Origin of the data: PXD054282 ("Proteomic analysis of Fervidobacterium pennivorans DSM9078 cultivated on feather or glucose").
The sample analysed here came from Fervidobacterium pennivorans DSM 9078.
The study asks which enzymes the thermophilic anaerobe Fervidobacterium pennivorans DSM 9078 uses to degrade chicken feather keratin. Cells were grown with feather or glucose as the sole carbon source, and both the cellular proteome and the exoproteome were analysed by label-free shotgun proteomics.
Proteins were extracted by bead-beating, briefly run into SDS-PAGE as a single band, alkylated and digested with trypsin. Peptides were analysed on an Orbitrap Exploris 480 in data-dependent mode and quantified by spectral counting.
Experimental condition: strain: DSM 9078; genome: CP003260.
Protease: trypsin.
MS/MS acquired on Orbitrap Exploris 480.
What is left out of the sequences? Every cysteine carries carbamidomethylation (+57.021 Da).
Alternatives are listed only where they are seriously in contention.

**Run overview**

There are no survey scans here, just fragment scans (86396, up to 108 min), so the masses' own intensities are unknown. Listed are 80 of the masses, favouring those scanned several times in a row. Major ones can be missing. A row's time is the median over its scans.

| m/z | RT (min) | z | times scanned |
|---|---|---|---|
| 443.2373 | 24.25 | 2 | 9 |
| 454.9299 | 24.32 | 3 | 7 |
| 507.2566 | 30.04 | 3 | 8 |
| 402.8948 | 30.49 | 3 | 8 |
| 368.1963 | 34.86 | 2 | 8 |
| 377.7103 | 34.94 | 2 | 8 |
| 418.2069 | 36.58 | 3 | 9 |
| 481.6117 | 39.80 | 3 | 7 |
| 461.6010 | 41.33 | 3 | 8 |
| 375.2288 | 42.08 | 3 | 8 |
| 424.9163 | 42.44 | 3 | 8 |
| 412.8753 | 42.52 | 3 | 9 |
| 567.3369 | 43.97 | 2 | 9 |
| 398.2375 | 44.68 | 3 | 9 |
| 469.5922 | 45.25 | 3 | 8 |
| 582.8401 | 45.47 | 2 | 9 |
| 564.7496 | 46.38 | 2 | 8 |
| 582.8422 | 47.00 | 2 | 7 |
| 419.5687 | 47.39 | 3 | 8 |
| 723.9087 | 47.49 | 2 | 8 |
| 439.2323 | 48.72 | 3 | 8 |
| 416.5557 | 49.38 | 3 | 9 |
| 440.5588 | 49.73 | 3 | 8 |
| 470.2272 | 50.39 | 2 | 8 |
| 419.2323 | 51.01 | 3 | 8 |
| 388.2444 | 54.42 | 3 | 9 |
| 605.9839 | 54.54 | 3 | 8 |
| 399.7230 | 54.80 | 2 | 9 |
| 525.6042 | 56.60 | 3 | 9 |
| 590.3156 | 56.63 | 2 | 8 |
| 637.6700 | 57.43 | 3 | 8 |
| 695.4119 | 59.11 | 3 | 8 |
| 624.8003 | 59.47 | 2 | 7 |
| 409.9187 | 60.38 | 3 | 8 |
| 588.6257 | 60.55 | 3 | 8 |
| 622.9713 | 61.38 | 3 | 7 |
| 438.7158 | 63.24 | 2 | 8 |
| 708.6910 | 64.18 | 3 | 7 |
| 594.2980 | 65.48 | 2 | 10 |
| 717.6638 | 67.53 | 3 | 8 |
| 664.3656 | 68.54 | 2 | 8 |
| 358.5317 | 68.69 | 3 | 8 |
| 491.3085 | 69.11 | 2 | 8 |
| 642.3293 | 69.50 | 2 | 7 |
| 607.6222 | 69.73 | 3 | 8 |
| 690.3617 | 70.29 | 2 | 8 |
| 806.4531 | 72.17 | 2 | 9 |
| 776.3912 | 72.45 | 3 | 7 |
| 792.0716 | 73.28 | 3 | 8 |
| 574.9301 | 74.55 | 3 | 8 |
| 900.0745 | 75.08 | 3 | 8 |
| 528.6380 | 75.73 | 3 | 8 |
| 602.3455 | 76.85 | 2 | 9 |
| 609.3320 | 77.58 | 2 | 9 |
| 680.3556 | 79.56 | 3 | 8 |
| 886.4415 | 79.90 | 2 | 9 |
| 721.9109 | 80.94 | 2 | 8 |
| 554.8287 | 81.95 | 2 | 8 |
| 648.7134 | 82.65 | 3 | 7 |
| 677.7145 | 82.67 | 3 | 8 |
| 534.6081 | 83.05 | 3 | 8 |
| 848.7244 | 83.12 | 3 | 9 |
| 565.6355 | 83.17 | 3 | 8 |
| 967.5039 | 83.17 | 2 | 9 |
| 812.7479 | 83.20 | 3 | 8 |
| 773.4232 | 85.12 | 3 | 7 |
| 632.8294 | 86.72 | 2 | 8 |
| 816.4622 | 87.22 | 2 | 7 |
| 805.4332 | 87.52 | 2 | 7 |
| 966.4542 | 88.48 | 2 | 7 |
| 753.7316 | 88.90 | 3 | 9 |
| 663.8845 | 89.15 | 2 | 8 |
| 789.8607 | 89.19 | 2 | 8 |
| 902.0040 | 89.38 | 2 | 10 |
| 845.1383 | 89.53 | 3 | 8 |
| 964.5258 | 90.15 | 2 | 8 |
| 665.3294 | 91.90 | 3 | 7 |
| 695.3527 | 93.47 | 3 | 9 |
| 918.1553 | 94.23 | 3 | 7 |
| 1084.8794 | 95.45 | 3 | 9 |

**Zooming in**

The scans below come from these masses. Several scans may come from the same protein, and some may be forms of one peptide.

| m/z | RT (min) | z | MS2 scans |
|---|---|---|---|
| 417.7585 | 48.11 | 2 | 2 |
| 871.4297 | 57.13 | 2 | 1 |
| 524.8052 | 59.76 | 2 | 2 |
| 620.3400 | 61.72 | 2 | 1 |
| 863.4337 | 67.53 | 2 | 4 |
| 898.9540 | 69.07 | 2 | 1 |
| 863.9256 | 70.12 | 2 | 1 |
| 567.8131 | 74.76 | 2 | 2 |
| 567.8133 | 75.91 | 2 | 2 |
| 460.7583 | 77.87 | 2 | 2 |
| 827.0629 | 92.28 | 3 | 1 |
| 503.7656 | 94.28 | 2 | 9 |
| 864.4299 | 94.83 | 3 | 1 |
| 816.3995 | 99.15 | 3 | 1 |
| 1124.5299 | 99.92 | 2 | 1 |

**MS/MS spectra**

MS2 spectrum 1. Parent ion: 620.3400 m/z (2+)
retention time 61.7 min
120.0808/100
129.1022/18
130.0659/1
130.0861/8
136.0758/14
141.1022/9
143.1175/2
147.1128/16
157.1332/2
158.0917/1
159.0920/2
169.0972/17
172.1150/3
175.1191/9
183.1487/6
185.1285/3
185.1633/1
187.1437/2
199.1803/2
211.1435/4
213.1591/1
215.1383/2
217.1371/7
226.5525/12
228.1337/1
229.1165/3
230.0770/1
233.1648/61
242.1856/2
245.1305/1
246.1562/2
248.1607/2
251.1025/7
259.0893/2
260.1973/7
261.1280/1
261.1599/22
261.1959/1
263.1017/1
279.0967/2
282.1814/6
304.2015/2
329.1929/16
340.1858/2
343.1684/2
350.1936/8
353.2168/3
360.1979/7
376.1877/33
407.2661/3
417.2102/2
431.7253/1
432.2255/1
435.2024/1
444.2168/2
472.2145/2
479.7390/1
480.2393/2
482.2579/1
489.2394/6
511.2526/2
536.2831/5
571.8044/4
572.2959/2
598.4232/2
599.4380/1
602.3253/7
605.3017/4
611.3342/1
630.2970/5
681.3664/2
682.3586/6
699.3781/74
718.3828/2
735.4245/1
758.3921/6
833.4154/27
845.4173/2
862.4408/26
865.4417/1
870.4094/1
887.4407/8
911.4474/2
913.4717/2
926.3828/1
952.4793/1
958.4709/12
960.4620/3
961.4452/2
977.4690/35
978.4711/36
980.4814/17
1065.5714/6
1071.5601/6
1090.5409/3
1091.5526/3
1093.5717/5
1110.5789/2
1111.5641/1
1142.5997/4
Top candidate: YRDVAIDFLK (98%)
Ion assignments: 147.11 y1, 260.20 y2, 407.27 y3, 435.20 b3, 605.30 b5, 718.38 b6, 833.42 b7, 417.21 b7++, 980.48 b8, 1093.57 b9, 129.10 y1-H2O, 130.09 y1-NH3, 242.19 y2-H2O, 1065.57 a9, 611.33 precursor-H2O++, 120.08 immonium F, 136.08 immonium Y
Further peaks fit a co-eluting peptide: FLDYPIENAR, charge 2, m/z 619.31; its peaks: 175.12 y1, 246.16 y2, 261.16 b2, 360.20 y3, 376.19 b3, 489.24 y4, 602.33 y5, 699.38 y6, 862.44 y7, 977.47 y8

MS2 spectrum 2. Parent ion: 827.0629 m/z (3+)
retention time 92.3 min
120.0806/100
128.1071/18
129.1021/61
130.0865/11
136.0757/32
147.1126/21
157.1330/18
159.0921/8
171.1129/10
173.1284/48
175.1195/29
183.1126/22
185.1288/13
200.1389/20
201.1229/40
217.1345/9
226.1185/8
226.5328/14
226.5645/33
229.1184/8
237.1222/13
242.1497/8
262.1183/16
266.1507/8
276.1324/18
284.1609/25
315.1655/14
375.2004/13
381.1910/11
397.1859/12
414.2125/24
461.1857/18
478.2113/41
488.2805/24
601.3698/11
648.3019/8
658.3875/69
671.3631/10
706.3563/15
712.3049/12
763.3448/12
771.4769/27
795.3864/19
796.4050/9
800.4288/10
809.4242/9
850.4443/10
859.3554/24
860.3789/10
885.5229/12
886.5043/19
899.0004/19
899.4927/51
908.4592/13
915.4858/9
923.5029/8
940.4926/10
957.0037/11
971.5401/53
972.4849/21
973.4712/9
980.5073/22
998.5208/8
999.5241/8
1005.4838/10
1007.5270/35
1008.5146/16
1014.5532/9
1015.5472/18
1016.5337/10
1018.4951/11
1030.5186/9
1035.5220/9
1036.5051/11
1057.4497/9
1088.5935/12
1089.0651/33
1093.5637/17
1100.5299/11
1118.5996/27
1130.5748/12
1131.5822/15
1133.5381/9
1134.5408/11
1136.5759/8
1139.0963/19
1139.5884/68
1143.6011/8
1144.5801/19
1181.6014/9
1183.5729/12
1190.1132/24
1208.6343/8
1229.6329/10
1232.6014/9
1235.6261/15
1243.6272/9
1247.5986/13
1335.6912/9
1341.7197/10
Top candidate: AKDPFFGNQQVFQLFSEW[Oxidation]M[Oxidation]K (70%)
Ion assignments: 147.11 y1, 712.30 y5, 859.36 y6, 1100.53 y8, 1247.60 y9, 200.14 b2, 315.17 b3, 706.36 b6, 1005.48 b9, 1133.54 b10, 1232.60 b11, 129.10 y1-H2O, 130.09 y1-NH3, 648.30 y5-CH4SO, 478.21 y7-NH3++, 1036.51 y8-CH4SO, 1183.57 y9-CH4SO, 183.11 b2-NH3, 860.38 b8-NH3, 120.08 immonium F, 159.09 immonium W, 1134.54 b10 13C

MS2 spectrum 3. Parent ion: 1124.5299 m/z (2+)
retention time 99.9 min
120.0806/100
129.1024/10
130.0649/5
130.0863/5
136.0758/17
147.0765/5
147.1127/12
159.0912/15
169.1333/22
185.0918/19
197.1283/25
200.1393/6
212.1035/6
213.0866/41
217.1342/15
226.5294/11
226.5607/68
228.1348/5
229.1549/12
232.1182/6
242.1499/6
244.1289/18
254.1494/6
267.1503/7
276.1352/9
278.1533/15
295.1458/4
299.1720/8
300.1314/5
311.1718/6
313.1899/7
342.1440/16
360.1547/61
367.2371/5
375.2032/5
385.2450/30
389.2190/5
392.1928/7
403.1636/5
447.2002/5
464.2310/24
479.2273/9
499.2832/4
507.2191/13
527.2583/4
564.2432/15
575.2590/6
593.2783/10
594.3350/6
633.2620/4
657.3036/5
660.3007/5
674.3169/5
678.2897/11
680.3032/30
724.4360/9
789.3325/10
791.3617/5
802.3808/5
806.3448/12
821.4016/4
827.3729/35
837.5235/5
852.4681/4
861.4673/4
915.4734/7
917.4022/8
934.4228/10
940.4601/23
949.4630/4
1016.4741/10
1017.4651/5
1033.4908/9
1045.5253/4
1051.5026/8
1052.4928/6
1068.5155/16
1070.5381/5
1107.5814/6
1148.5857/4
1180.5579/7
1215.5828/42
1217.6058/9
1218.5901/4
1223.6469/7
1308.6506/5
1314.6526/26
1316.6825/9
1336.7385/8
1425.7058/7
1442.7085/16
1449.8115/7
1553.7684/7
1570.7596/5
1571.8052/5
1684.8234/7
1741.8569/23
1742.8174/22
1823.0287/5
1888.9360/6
Top candidate: DPFFGNQQVFQLFSEWMK (99%)
Ion assignments: 147.11 y1, 278.15 y2, 464.23 y3, 593.28 y4, 680.30 y5, 827.37 y6, 940.46 y7, 1068.52 y8, 1215.58 y9, 1314.65 y10, 1442.71 y11, 1570.76 y12, 1684.82 y13, 1741.86 y14, 213.09 b2, 360.15 b3, 507.22 b4, 564.24 b5, 678.29 b6, 806.34 b7, 129.10 y1-H2O, 130.09 y1-NH3, 447.20 y3-NH3, 575.26 y4-H2O, 1051.50 y8-NH3, 342.14 b3-H2O, 185.09 a2, 479.23 a4, 200.14 int QV-CO, 228.13 int QV, 242.15 int QL, 267.15 int FF-CO, 276.14 int FQ, 295.15 int FF, 300.13 int GNQ, 375.20 int QVF, 389.22 int FQL, 392.19 int PFF, 403.16 int SEW, 120.08 immonium F, 159.09 immonium W

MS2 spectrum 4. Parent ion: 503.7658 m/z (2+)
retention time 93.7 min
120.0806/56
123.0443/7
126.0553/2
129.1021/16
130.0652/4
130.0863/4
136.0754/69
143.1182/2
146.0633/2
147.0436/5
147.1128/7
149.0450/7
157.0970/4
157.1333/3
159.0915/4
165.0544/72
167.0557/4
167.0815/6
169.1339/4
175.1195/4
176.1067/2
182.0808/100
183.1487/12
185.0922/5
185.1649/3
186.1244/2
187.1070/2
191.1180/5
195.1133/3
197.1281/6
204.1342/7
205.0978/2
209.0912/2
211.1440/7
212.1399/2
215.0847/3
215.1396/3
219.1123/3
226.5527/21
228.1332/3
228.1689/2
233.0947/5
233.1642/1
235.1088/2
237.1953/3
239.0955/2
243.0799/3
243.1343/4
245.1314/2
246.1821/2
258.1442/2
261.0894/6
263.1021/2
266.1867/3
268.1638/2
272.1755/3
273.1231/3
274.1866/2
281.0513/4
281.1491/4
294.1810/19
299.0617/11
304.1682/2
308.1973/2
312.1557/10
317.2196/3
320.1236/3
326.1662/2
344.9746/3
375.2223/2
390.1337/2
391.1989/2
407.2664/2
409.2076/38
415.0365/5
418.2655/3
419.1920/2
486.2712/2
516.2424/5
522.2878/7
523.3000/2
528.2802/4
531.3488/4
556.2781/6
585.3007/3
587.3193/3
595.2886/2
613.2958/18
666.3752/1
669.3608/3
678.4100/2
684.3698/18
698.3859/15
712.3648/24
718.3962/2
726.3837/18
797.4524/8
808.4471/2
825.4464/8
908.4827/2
Top candidate: IPPVDFGVY (99%)
Ion assignments: 182.08 y1, 281.15 y2, 211.14 b2, 308.20 b3, 407.27 b4, 522.29 b5, 669.36 b6, 726.38 b7, 825.45 b8, 183.15 a2, 698.39 a7, 797.45 a8, 294.18 int PPV, 312.16 int PVD, 320.12 int DFG, 409.21 int PPVD, 419.19 int VDFG, 516.24 int PVDFG, 556.28 int PPVDF, 613.30 int PPVDFG, 120.08 immonium F, 136.08 immonium Y

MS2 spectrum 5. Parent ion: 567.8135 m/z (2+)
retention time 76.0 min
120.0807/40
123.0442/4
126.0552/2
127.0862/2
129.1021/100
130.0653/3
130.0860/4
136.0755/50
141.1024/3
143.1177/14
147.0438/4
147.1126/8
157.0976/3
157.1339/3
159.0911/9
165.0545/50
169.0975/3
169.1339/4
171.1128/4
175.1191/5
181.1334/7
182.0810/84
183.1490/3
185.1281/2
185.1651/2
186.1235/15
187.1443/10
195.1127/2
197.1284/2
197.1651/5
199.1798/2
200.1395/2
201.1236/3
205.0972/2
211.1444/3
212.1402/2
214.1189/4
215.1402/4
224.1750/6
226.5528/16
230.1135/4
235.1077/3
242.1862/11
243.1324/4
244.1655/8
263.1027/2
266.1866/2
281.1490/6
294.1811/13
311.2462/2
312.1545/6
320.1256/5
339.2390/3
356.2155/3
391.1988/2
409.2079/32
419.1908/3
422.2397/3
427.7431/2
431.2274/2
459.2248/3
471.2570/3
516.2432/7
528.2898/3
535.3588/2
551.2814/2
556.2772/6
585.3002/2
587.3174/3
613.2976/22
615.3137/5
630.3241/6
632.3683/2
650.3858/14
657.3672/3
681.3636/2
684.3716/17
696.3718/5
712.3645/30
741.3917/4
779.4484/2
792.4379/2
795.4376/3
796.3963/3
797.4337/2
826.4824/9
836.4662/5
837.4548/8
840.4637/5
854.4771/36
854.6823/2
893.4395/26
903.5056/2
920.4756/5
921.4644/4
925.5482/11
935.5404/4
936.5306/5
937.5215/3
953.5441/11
Relative to scan 4, this peptide measures about 128.10 Da heavier. Shared peaks include that scan's y1 and y2. Shifted by that mass: scan 4's b2 to 339.24 (b3 here), b4 to 535.36 (b5 here), b5 to 650.39 (b6 here), b7 to 854.48 (b8 here), b8 to 953.54 (b9 here).
Top candidate: KIPPVDFGVY (99%)
Ion assignments: 182.08 y1, 281.15 y2, 893.44 y8, 242.19 b2, 339.24 b3, 535.36 b5, 650.39 b6, 854.48 b8, 427.74 b8++, 953.54 b9, 224.18 b2-H2O, 779.45 b7-H2O, 836.47 b8-H2O, 837.45 b8-NH3, 935.54 b9-H2O, 311.25 a3, 826.48 a8, 925.55 a9, 294.18 int PPV, 312.15 int PVD, 320.13 int DFG, 409.21 int PPVD, 419.19 int VDFG, 459.22 int PVDF, 516.24 int PVDFG, 556.28 int PPVDF, 613.30 int PPVDFG, 615.31 int PVDFGV, 120.08 immonium F, 136.08 immonium Y

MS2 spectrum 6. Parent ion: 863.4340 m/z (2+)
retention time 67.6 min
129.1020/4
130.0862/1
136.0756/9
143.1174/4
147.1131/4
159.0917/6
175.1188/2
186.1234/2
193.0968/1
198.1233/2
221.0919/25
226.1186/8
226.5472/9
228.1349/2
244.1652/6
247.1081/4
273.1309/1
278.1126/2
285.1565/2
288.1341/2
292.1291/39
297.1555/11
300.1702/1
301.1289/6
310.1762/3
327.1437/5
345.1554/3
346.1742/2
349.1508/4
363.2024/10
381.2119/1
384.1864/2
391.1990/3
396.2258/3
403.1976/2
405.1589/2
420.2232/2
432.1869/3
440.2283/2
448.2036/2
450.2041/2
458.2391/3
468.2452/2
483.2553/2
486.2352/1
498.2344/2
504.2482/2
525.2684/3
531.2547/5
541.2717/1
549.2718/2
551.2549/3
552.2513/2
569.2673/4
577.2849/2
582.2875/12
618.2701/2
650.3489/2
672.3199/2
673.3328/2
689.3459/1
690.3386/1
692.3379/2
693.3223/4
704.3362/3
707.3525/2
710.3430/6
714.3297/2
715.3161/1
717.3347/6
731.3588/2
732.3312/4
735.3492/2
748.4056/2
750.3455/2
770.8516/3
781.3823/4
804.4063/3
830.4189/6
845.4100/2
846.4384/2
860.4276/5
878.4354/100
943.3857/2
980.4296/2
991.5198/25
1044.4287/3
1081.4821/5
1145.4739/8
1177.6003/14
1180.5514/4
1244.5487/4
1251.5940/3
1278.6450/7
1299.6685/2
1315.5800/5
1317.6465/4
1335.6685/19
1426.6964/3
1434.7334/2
Top candidate: YGAVGTWLPAQGGSAYK (99%)
Ion assignments: 147.11 y1, 310.18 y2, 381.21 y3, 468.25 y4, 525.27 y5, 582.29 y6, 710.34 y7, 781.38 y8, 878.44 y9, 991.52 y10, 1177.60 y11, 1278.65 y12, 1335.67 y13, 1434.73 y14, 221.09 b2, 292.13 b3, 391.20 b4, 549.27 b6, 735.35 b7, 129.10 y1-H2O, 130.09 y1-NH3, 363.20 y3-H2O, 692.34 y7-H2O, 693.32 y7-NH3, 860.43 y9-H2O, 1317.65 y13-H2O, 531.25 b6-H2O, 717.33 b7-H2O, 830.42 b8-H2O, 193.10 a2, 707.35 a7, 228.13 int GAV, 285.16 int GAVG, 288.13 int TW, 297.16 int PAQ, 300.17 int WL, 327.14 int GTW-H2O, 345.16 int GTW, 458.24 int GTWL, 136.08 immonium Y, 159.09 immonium W

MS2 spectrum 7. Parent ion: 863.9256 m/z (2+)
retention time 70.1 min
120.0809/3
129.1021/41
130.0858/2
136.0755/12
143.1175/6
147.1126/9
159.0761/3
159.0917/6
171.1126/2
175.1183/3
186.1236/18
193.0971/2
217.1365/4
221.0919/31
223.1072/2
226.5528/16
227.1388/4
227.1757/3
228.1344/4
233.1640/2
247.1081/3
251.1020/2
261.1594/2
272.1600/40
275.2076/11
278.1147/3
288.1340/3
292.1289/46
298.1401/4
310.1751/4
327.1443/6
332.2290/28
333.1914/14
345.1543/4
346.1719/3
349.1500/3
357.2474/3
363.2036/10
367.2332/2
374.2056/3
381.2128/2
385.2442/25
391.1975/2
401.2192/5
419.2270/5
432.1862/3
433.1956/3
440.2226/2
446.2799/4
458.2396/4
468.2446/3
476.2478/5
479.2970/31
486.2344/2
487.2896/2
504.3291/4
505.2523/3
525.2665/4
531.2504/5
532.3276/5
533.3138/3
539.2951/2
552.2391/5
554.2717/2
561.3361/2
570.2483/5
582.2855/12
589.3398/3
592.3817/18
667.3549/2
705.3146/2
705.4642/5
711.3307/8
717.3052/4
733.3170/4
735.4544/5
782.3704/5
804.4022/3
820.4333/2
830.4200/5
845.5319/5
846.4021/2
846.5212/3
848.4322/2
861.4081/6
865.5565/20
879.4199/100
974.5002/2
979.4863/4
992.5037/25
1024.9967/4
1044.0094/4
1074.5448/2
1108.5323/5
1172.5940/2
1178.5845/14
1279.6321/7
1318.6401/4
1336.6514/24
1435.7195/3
Against scan 6, this peptide measures about 0.98 Da heavier. The peaks in common include scan 6's b3, b4, y1, y2, y3, y4, y5 and y6. Moved by the same mass: that scan's y7 to 711.33, y8 to 782.37, y9 to 879.42, y10 to 992.50, y11 to 1178.58.
Top candidate: YGAVGTWLPAQ[Deamidated]GGSAYK (99%)
Ion assignments: 147.11 y1, 310.18 y2, 381.21 y3, 468.24 y4, 525.27 y5, 582.29 y6, 711.33 y7, 782.37 y8, 879.42 y9, 992.50 y10, 1178.58 y11, 1279.63 y12, 1336.65 y13, 1435.72 y14, 221.09 b2, 292.13 b3, 391.20 b4, 848.43 b8, 129.10 y1-H2O, 130.09 y1-NH3, 363.20 y3-H2O, 861.41 y9-H2O, 974.50 y10-H2O, 1318.64 y13-H2O, 531.25 b6-H2O, 830.42 b8-H2O, 193.10 a2, 820.43 a8, 143.12 int AV-CO, 159.08 int GT, 171.11 int AV, 228.13 int GAV, 288.13 int TW, 298.14 int PAQ[Deamidated], 327.14 int GTW-H2O, 345.15 int GTW, 401.22 int TWL, 458.24 int GTWL, 136.08 immonium Y, 159.09 immonium W

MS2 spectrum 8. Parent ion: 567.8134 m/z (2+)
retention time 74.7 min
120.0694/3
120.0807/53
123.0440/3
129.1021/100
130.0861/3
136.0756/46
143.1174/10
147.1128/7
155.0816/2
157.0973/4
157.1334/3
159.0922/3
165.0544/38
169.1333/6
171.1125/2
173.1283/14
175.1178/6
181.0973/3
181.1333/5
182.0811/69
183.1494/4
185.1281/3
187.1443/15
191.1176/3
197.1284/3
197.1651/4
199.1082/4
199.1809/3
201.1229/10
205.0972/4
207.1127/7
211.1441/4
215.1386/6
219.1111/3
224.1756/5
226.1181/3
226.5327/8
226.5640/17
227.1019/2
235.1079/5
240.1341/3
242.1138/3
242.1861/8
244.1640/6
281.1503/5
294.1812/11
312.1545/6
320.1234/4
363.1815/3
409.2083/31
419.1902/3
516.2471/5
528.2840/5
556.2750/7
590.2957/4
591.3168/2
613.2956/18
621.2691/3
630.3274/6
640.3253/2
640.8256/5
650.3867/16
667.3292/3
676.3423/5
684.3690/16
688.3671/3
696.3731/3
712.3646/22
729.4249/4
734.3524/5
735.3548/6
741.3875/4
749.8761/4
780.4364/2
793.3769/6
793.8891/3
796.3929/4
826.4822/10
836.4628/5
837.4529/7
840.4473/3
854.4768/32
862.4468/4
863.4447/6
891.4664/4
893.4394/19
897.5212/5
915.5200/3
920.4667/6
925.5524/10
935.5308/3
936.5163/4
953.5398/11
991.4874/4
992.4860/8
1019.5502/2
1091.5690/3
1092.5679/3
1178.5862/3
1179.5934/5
The same precursor as scan 5. Shared peaks include scan 5's b2, b6, b8, b9, y1, y2 and y8.
Top candidate: KIPPVDFGVY (99%)
Ion assignments: 182.08 y1, 281.15 y2, 796.39 y7, 893.44 y8, 242.19 b2, 650.39 b6, 854.48 b8, 953.54 b9, 224.18 b2-H2O, 780.44 b7-NH3, 836.46 b8-H2O, 837.45 b8-NH3, 935.53 b9-H2O, 936.52 b9-NH3, 826.48 a8, 925.55 a9, 294.18 int PPV, 312.15 int PVD, 320.12 int DFG, 409.21 int PPVD, 419.19 int VDFG, 516.25 int PVDFG, 556.28 int PPVDF, 613.30 int PPVDFG, 120.08 immonium F, 136.08 immonium Y

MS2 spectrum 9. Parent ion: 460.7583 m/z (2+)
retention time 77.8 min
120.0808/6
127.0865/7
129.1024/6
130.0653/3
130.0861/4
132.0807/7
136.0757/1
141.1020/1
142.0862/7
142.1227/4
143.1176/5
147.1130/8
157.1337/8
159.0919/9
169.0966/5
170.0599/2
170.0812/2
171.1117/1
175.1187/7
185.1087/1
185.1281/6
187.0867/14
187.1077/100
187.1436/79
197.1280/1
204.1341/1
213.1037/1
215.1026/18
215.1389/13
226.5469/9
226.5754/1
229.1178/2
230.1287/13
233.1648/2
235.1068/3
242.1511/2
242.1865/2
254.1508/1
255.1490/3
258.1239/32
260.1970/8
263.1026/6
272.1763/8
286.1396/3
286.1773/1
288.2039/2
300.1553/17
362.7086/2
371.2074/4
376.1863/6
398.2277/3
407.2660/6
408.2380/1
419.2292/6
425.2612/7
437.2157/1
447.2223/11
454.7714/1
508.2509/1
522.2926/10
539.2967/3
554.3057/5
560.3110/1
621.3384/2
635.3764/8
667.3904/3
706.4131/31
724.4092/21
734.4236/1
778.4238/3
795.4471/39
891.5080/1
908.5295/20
Compared with scan 1, the neutral mass is about 319.16 Da lighter. The peaks in common include scan 1's y1, y2 and y3. Moved by the same mass: that scan's b5 to 286.14 (b3 here).
Top candidate: DVAIDFLK (99%)
Ion assignments: 147.11 y1, 260.20 y2, 407.27 y3, 522.29 y4, 635.38 y5, 706.41 y6, 215.10 b2, 286.14 b3, 129.10 y1-H2O, 130.09 y1-NH3, 242.19 y2-H2O, 187.11 a2, 300.16 int AID, 376.19 int IDF, 447.22 int AIDF, 120.08 immonium F
Further peaks fit a co-eluting peptide: TIAWIAGLEHIR, charge 3, m/z 460.60; its peaks: 175.12 y1, 215.14 b2, 286.18 b3, 288.20 y2, 425.26 y3, 554.31 y4, 667.39 y5, 724.41 y6, 795.45 y7, 908.53 y8

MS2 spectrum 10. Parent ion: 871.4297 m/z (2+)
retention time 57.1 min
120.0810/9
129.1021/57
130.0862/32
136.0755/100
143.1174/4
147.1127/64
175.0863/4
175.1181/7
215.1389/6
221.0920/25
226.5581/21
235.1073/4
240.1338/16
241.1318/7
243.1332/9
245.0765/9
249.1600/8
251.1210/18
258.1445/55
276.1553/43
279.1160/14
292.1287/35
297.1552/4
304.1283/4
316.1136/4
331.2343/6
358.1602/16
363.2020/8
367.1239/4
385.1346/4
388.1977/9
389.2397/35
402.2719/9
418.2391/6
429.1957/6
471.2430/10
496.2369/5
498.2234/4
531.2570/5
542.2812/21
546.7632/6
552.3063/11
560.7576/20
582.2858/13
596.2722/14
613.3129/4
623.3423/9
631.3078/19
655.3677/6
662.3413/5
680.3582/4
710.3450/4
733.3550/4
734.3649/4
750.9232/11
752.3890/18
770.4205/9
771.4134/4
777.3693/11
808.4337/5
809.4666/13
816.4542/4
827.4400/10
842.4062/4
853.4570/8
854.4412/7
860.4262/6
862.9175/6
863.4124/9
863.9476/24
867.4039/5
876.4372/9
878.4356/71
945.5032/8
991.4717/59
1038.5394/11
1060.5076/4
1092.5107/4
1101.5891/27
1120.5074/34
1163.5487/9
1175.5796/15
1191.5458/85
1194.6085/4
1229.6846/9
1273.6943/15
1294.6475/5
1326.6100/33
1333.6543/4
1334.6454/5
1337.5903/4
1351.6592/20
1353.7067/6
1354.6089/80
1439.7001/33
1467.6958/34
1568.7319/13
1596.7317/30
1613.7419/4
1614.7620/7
Compared with scan 6, this peptide measures about 15.99 Da heavier. Shared peaks include that scan's b2, b3, y1, y6, y7 and y9. Shifted by that mass: that scan's y12 to 1294.65, y13 to 1351.66.
Top candidate: YGAVGTW[Oxidation]LPAQGGSAYK (75%)
Ion assignments: 147.11 y1, 582.29 y6, 710.35 y7, 878.44 y9, 1294.65 y12, 1351.66 y13, 221.09 b2, 292.13 b3, 129.10 y1-H2O, 130.09 y1-NH3, 363.20 y3-H2O, 860.43 y9-H2O, 1175.58 y11-H2O, 1333.65 y13-H2O, 1334.65 y13-NH3, 752.39 y15-H2O++, 531.26 b6-H2O, 862.92 precursor-NH3++, 240.13 int VGT-H2O, 258.14 int VGT, 297.16 int PAQ, 136.08 immonium Y, 863.41 precursor-NH3++ 13C

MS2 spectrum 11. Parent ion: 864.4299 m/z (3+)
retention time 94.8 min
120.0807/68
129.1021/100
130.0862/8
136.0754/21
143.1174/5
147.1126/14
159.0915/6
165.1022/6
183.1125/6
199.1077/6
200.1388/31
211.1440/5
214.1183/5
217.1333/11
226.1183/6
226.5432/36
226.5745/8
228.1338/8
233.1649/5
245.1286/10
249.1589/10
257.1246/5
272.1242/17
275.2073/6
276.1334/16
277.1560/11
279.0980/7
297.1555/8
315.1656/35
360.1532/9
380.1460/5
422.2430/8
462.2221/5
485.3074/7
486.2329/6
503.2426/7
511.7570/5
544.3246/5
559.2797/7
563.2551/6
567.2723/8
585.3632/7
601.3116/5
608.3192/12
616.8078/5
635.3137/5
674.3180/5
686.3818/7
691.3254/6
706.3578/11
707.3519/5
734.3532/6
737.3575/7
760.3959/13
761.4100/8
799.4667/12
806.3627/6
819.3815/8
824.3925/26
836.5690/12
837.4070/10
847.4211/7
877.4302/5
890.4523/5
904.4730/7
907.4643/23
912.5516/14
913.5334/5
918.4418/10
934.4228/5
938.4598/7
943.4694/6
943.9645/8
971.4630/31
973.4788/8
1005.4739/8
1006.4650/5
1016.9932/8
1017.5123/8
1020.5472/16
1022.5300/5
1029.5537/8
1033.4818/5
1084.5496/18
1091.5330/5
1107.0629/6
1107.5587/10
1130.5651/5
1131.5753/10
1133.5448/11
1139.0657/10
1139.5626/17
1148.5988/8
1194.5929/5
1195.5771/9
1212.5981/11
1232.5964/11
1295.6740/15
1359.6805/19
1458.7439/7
Top candidate: AKDPFFGNQQVFQLFSEWM[Oxidation]KK (99%)
Ion assignments: 147.11 y1, 275.21 y2, 422.24 y3, 608.32 y4, 737.36 y5, 824.39 y6, 971.46 y7, 486.23 y7++, 1084.55 y8, 1212.60 y9, 1359.68 y10, 1458.74 y11, 943.47 y15++, 1016.99 y16++, 1139.07 y18++, 200.14 b2, 315.17 b3, 559.28 b5, 706.36 b6, 877.43 b8, 1005.47 b9, 503.24 b9++, 1133.54 b10, 567.27 b10++, 1232.60 b11, 616.81 b11++, 129.10 y1-H2O, 130.09 y1-NH3, 544.32 y4-CH4SO, 760.40 y6-CH4SO, 907.46 y7-CH4SO, 1020.55 y8-CH4SO, 1194.59 y9-H2O, 1195.58 y9-NH3, 1295.67 y10-CH4SO, 1107.06 y18-CH4SO++, 1130.57 y18-NH3++, 183.11 b2-NH3, 297.16 b3-H2O, 360.15 int DPF, 120.08 immonium F, 159.09 immonium W, 943.96 y15++ 13C, 1107.56 y18-CH4SO++ 13C, 1139.56 y18++ 13C

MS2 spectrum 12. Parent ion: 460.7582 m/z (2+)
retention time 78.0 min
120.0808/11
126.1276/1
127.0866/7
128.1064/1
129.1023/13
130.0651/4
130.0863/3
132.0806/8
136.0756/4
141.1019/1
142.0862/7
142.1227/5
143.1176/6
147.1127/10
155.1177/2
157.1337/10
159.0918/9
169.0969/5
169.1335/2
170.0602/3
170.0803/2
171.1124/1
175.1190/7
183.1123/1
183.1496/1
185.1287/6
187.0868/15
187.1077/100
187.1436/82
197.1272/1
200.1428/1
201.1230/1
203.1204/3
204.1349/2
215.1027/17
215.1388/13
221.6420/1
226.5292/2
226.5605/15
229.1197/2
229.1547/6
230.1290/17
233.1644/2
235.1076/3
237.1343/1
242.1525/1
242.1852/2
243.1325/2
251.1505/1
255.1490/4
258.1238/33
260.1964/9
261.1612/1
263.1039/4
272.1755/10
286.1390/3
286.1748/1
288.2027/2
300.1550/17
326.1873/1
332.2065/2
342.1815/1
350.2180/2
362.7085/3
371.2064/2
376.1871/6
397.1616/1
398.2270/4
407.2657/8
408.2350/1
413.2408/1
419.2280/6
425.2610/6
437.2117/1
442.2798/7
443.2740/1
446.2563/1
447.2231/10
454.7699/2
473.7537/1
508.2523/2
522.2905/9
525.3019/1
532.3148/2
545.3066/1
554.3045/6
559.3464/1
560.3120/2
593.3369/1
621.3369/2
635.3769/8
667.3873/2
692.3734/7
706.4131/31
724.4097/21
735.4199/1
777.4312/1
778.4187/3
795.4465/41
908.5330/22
Same precursor as scan 9 and at about the same time. Recurring here: scan 9's b2, b3, y1, y2, y3, y4, y5 and y6.
Top candidate: DVAIDFLK (99%)
Ion assignments: 147.11 y1, 260.20 y2, 407.27 y3, 522.29 y4, 635.38 y5, 706.41 y6, 215.10 b2, 286.14 b3, 129.10 y1-H2O, 130.09 y1-NH3, 242.19 y2-H2O, 187.11 a2, 300.16 int AID, 376.19 int IDF, 447.22 int AIDF, 120.08 immonium F
Further peaks fit a co-eluting peptide: TIAWIAGLEHIR, charge 3, m/z 460.60; its peaks: 175.12 y1, 215.14 b2, 286.17 b3, 288.20 y2, 425.26 y3, 554.30 y4, 667.39 y5, 724.41 y6, 795.45 y7, 908.53 y8

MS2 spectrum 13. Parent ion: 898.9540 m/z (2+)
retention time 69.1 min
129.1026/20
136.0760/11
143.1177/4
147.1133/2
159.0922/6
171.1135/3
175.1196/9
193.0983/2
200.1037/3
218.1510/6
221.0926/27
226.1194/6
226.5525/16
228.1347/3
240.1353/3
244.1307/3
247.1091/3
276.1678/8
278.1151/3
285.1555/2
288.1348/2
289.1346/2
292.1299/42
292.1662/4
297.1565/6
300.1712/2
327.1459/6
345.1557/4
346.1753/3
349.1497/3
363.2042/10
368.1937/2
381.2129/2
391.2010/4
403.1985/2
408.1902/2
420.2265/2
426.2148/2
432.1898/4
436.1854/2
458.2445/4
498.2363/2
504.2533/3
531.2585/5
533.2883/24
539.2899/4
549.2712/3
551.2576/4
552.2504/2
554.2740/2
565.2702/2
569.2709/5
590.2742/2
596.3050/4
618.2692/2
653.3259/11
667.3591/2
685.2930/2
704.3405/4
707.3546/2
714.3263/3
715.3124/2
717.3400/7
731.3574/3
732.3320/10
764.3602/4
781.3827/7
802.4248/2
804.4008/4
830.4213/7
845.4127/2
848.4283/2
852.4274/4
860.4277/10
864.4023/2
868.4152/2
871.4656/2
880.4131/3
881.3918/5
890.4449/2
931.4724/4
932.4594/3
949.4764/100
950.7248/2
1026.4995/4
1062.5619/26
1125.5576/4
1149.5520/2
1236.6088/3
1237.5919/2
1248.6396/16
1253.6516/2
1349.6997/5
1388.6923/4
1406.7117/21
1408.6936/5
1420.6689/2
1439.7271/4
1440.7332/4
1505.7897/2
Against scan 6, the neutral mass is about 71.04 Da heavier. The peaks in common include that scan's b2, b3, b4 and b6. Moved by the same mass: scan 6's y1 to 218.15 (y2 here), y2 to 381.21 (y3 here), y4 to 539.29 (y5 here), y5 to 596.31 (y6 here), y6 to 653.33 (y7 here).
Top candidate: YGAVGTWLPAQGGSAYKA (99%)
Ion assignments: 218.15 y2, 381.21 y3, 539.29 y5, 596.31 y6, 653.33 y7, 781.38 y8, 852.43 y9, 949.48 y10, 1062.56 y11, 1248.64 y12, 1349.70 y13, 1406.71 y14, 1505.79 y15, 221.09 b2, 292.13 b3, 391.20 b4, 549.27 b6, 848.43 b8, 363.20 y3-H2O, 764.36 y8-NH3, 931.47 y10-H2O, 932.46 y10-NH3, 1388.69 y14-H2O, 531.26 b6-H2O, 717.34 b7-H2O, 830.42 b8-H2O, 845.41 b17-H2O++, 193.10 a2, 890.44 precursor-NH3++, 143.12 int AV-CO, 171.11 int AV, 200.10 int AQ, 228.13 int GAV, 285.16 int GAVG, 288.13 int TW, 292.17 int YK, 297.16 int PAQ, 300.17 int WL, 327.15 int GTW-H2O, 345.16 int GTW, 458.24 int GTWL, 136.08 immonium Y, 159.09 immonium W

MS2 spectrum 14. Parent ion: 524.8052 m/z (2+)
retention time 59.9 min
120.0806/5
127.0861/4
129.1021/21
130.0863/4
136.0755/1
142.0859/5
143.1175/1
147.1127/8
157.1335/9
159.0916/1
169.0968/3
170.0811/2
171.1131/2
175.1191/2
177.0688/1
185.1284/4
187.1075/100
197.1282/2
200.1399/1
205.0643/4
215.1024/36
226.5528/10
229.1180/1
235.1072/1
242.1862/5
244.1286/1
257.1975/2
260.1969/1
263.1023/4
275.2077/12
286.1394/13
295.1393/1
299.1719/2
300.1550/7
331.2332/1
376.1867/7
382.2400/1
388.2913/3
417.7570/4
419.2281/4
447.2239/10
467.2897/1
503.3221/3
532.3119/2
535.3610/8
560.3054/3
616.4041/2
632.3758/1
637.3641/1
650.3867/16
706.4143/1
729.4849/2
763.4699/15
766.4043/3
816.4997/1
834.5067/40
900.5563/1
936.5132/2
Against scan 9, the neutral mass is about 128.09 Da heavier. The peaks in common include scan 9's b2, b3 and y1. Shifted by that mass: that scan's y2 to 388.29 (y3 here), y3 to 535.36 (y4 here), y4 to 650.39 (y5 here), y5 to 763.47 (y6 here), y6 to 834.51 (y7 here).
Top candidate: DVAIDFLKK (99%)
Ion assignments: 147.11 y1, 275.21 y2, 388.29 y3, 535.36 y4, 650.39 y5, 763.47 y6, 382.24 y6++, 834.51 y7, 417.76 y7++, 467.29 y8++, 215.10 b2, 286.14 b3, 129.10 y1-H2O, 130.09 y1-NH3, 257.20 y2-H2O, 632.38 y5-H2O, 816.50 y7-H2O, 187.11 a2, 143.12 int VA-CO, 157.13 int AI-CO, 171.11 int VA, 185.13 int AI, 229.12 int ID, 235.11 int DF-CO, 242.19 int LK, 263.10 int DF, 300.16 int AID, 376.19 int IDF, 447.22 int AIDF, 120.08 immonium F

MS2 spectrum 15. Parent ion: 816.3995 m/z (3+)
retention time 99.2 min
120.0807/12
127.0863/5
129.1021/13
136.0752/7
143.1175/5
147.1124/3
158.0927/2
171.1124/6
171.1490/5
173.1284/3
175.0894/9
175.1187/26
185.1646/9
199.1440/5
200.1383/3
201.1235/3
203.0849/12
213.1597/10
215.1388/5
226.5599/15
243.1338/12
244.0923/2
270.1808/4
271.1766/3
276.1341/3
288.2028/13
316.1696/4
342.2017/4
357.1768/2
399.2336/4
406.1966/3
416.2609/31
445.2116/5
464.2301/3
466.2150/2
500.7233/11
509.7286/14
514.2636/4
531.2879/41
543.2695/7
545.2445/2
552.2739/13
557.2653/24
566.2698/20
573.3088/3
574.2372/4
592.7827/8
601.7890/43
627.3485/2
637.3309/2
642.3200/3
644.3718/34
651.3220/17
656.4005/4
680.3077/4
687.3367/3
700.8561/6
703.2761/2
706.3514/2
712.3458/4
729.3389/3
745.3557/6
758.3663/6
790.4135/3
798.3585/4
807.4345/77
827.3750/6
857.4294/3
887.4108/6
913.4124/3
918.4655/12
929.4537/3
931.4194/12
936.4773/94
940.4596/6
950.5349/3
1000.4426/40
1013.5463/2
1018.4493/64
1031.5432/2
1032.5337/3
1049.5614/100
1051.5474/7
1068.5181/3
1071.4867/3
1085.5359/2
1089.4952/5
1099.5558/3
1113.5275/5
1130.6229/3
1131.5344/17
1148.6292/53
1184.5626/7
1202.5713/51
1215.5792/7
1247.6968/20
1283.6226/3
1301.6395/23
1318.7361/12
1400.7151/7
Relative to scan 3, this peptide measures about 199.13 Da heavier. Shared peaks include scan 3's y1, y3, y5, y6, y7, y8 and y9. Moved by the same mass: that scan's b4 to 706.35 (b6 here).
Top candidate: AKDPFFGNQQVFQLFSEWMK (90%)
Ion assignments: 147.11 y1, 464.23 y3, 680.31 y5, 827.38 y6, 940.46 y7, 1068.52 y8, 1215.58 y9, 200.14 b2, 706.35 b6, 1085.54 b18++, 129.10 y1-H2O, 745.36 b7-H2O, 120.08 immonium F
Further peaks fit a co-eluting peptide: AMLEKGDADSIAVVLEYLDQLR, charge 3, m/z 817.09; its peaks: 175.12 y1, 203.08 b2, 288.20 y2, 316.17 b3, 416.26 y3, 445.21 b4, 531.29 y4, 573.31 b5, 644.37 y5, 807.43 y6, 931.42 b9, 936.48 y7, 1018.45 b10, 1049.56 y8, 1131.53 b11, 1148.63 y9, 1202.57 b12, 1247.70 y10, 1301.64 b13, 1318.74 y11, 1400.72 b14

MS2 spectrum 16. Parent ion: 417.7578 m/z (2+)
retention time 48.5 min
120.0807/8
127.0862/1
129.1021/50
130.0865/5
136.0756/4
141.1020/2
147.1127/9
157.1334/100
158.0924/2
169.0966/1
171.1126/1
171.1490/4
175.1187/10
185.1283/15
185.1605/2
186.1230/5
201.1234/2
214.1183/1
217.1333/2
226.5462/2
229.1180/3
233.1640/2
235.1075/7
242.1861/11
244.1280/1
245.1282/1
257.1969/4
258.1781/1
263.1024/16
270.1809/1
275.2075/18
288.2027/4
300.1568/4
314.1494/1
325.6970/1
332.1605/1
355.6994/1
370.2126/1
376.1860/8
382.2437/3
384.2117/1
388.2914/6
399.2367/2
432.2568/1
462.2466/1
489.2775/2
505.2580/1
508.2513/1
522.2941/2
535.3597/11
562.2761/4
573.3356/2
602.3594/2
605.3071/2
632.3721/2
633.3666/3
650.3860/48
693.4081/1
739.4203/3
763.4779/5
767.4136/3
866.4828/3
Relative to scan 14, the neutral mass is about 214.09 Da lighter. Recurring here: scan 14's y1, y2, y3, y4, y5 and y6.
Top candidate: AIDFLKK (80%); or ALDFIKK (15%)
The I/L forms fit the peaks equally well.
Ion assignments for the leading candidate: 147.11 y1, 275.21 y2, 388.29 y3, 535.36 y4, 650.39 y5, 325.70 y5++, 763.48 y6, 185.13 b2, 300.16 b3, 129.10 y1-H2O, 130.09 y1-NH3, 257.20 y2-H2O, 258.18 y2-NH3, 632.37 y5-H2O, 633.37 y5-NH3, 157.13 a2, 201.12 int ID-CO, 229.12 int ID, 235.11 int DF-CO, 242.19 int LK, 263.10 int DF, 376.19 int IDF, 120.08 immonium F

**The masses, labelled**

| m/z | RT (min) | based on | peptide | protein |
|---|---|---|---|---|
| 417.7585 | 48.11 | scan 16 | AIDFLKK (I or L uncertain) | ABC-type sugar transport system, periplasmic component (H9UCR1) |
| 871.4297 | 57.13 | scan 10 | YGAVGTW[Oxidation]LPAQGGSAYK (uncertain) | ABC-type sugar transport system, periplasmic component (H9UCR1), if the peptide is right |
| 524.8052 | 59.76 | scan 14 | DVAIDFLKK | ABC-type sugar transport system, periplasmic component (H9UCR1) |
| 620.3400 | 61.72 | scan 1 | YRDVAIDFLK | ABC-type sugar transport system, periplasmic component (H9UCR1) |
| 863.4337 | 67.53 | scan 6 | YGAVGTWLPAQGGSAYK | ABC-type sugar transport system, periplasmic component (H9UCR1) |
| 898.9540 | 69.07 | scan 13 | YGAVGTWLPAQGGSAYKA | ABC-type sugar transport system, periplasmic component (H9UCR1) |
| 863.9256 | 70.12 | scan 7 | YGAVGTWLPAQ[Deamidated]GGSAYK | ABC-type sugar transport system, periplasmic component (H9UCR1) |
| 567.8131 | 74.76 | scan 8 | KIPPVDFGVY | ABC-type sugar transport system, periplasmic component (H9UCR1) |
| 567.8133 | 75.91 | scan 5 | KIPPVDFGVY | ABC-type sugar transport system, periplasmic component (H9UCR1) |
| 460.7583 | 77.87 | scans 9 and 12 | DVAIDFLK | ABC-type sugar transport system, periplasmic component (H9UCR1) |
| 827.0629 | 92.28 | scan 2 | AKDPFFGNQQVFQLFSEW[Oxidation]M[Oxidation]K (uncertain) | ABC-type sugar transport system, periplasmic component (H9UCR1), if the peptide is right |
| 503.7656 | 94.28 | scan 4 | IPPVDFGVY | ABC-type sugar transport system, periplasmic component (H9UCR1) |
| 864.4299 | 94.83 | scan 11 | AKDPFFGNQQVFQLFSEWM[Oxidation]KK | ABC-type sugar transport system, periplasmic component (H9UCR1) |
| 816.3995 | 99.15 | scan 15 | AKDPFFGNQQVFQLFSEWMK | ABC-type sugar transport system, periplasmic component (H9UCR1) |
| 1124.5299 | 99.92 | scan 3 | DPFFGNQQVFQLFSEWMK | ABC-type sugar transport system, periplasmic component (H9UCR1) |

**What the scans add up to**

- Scans 1, 3, 4, 5, 6, 7, 8, 9, 11, 12, 13, 14, 15 and 16: 11 peptides of ABC-type sugar transport system, periplasmic component (Ferpe_1216, H9UCR1). These scans cover residues 309-319 and 335-381 of its 419 residues. Scans 2 and 10 may belong here too.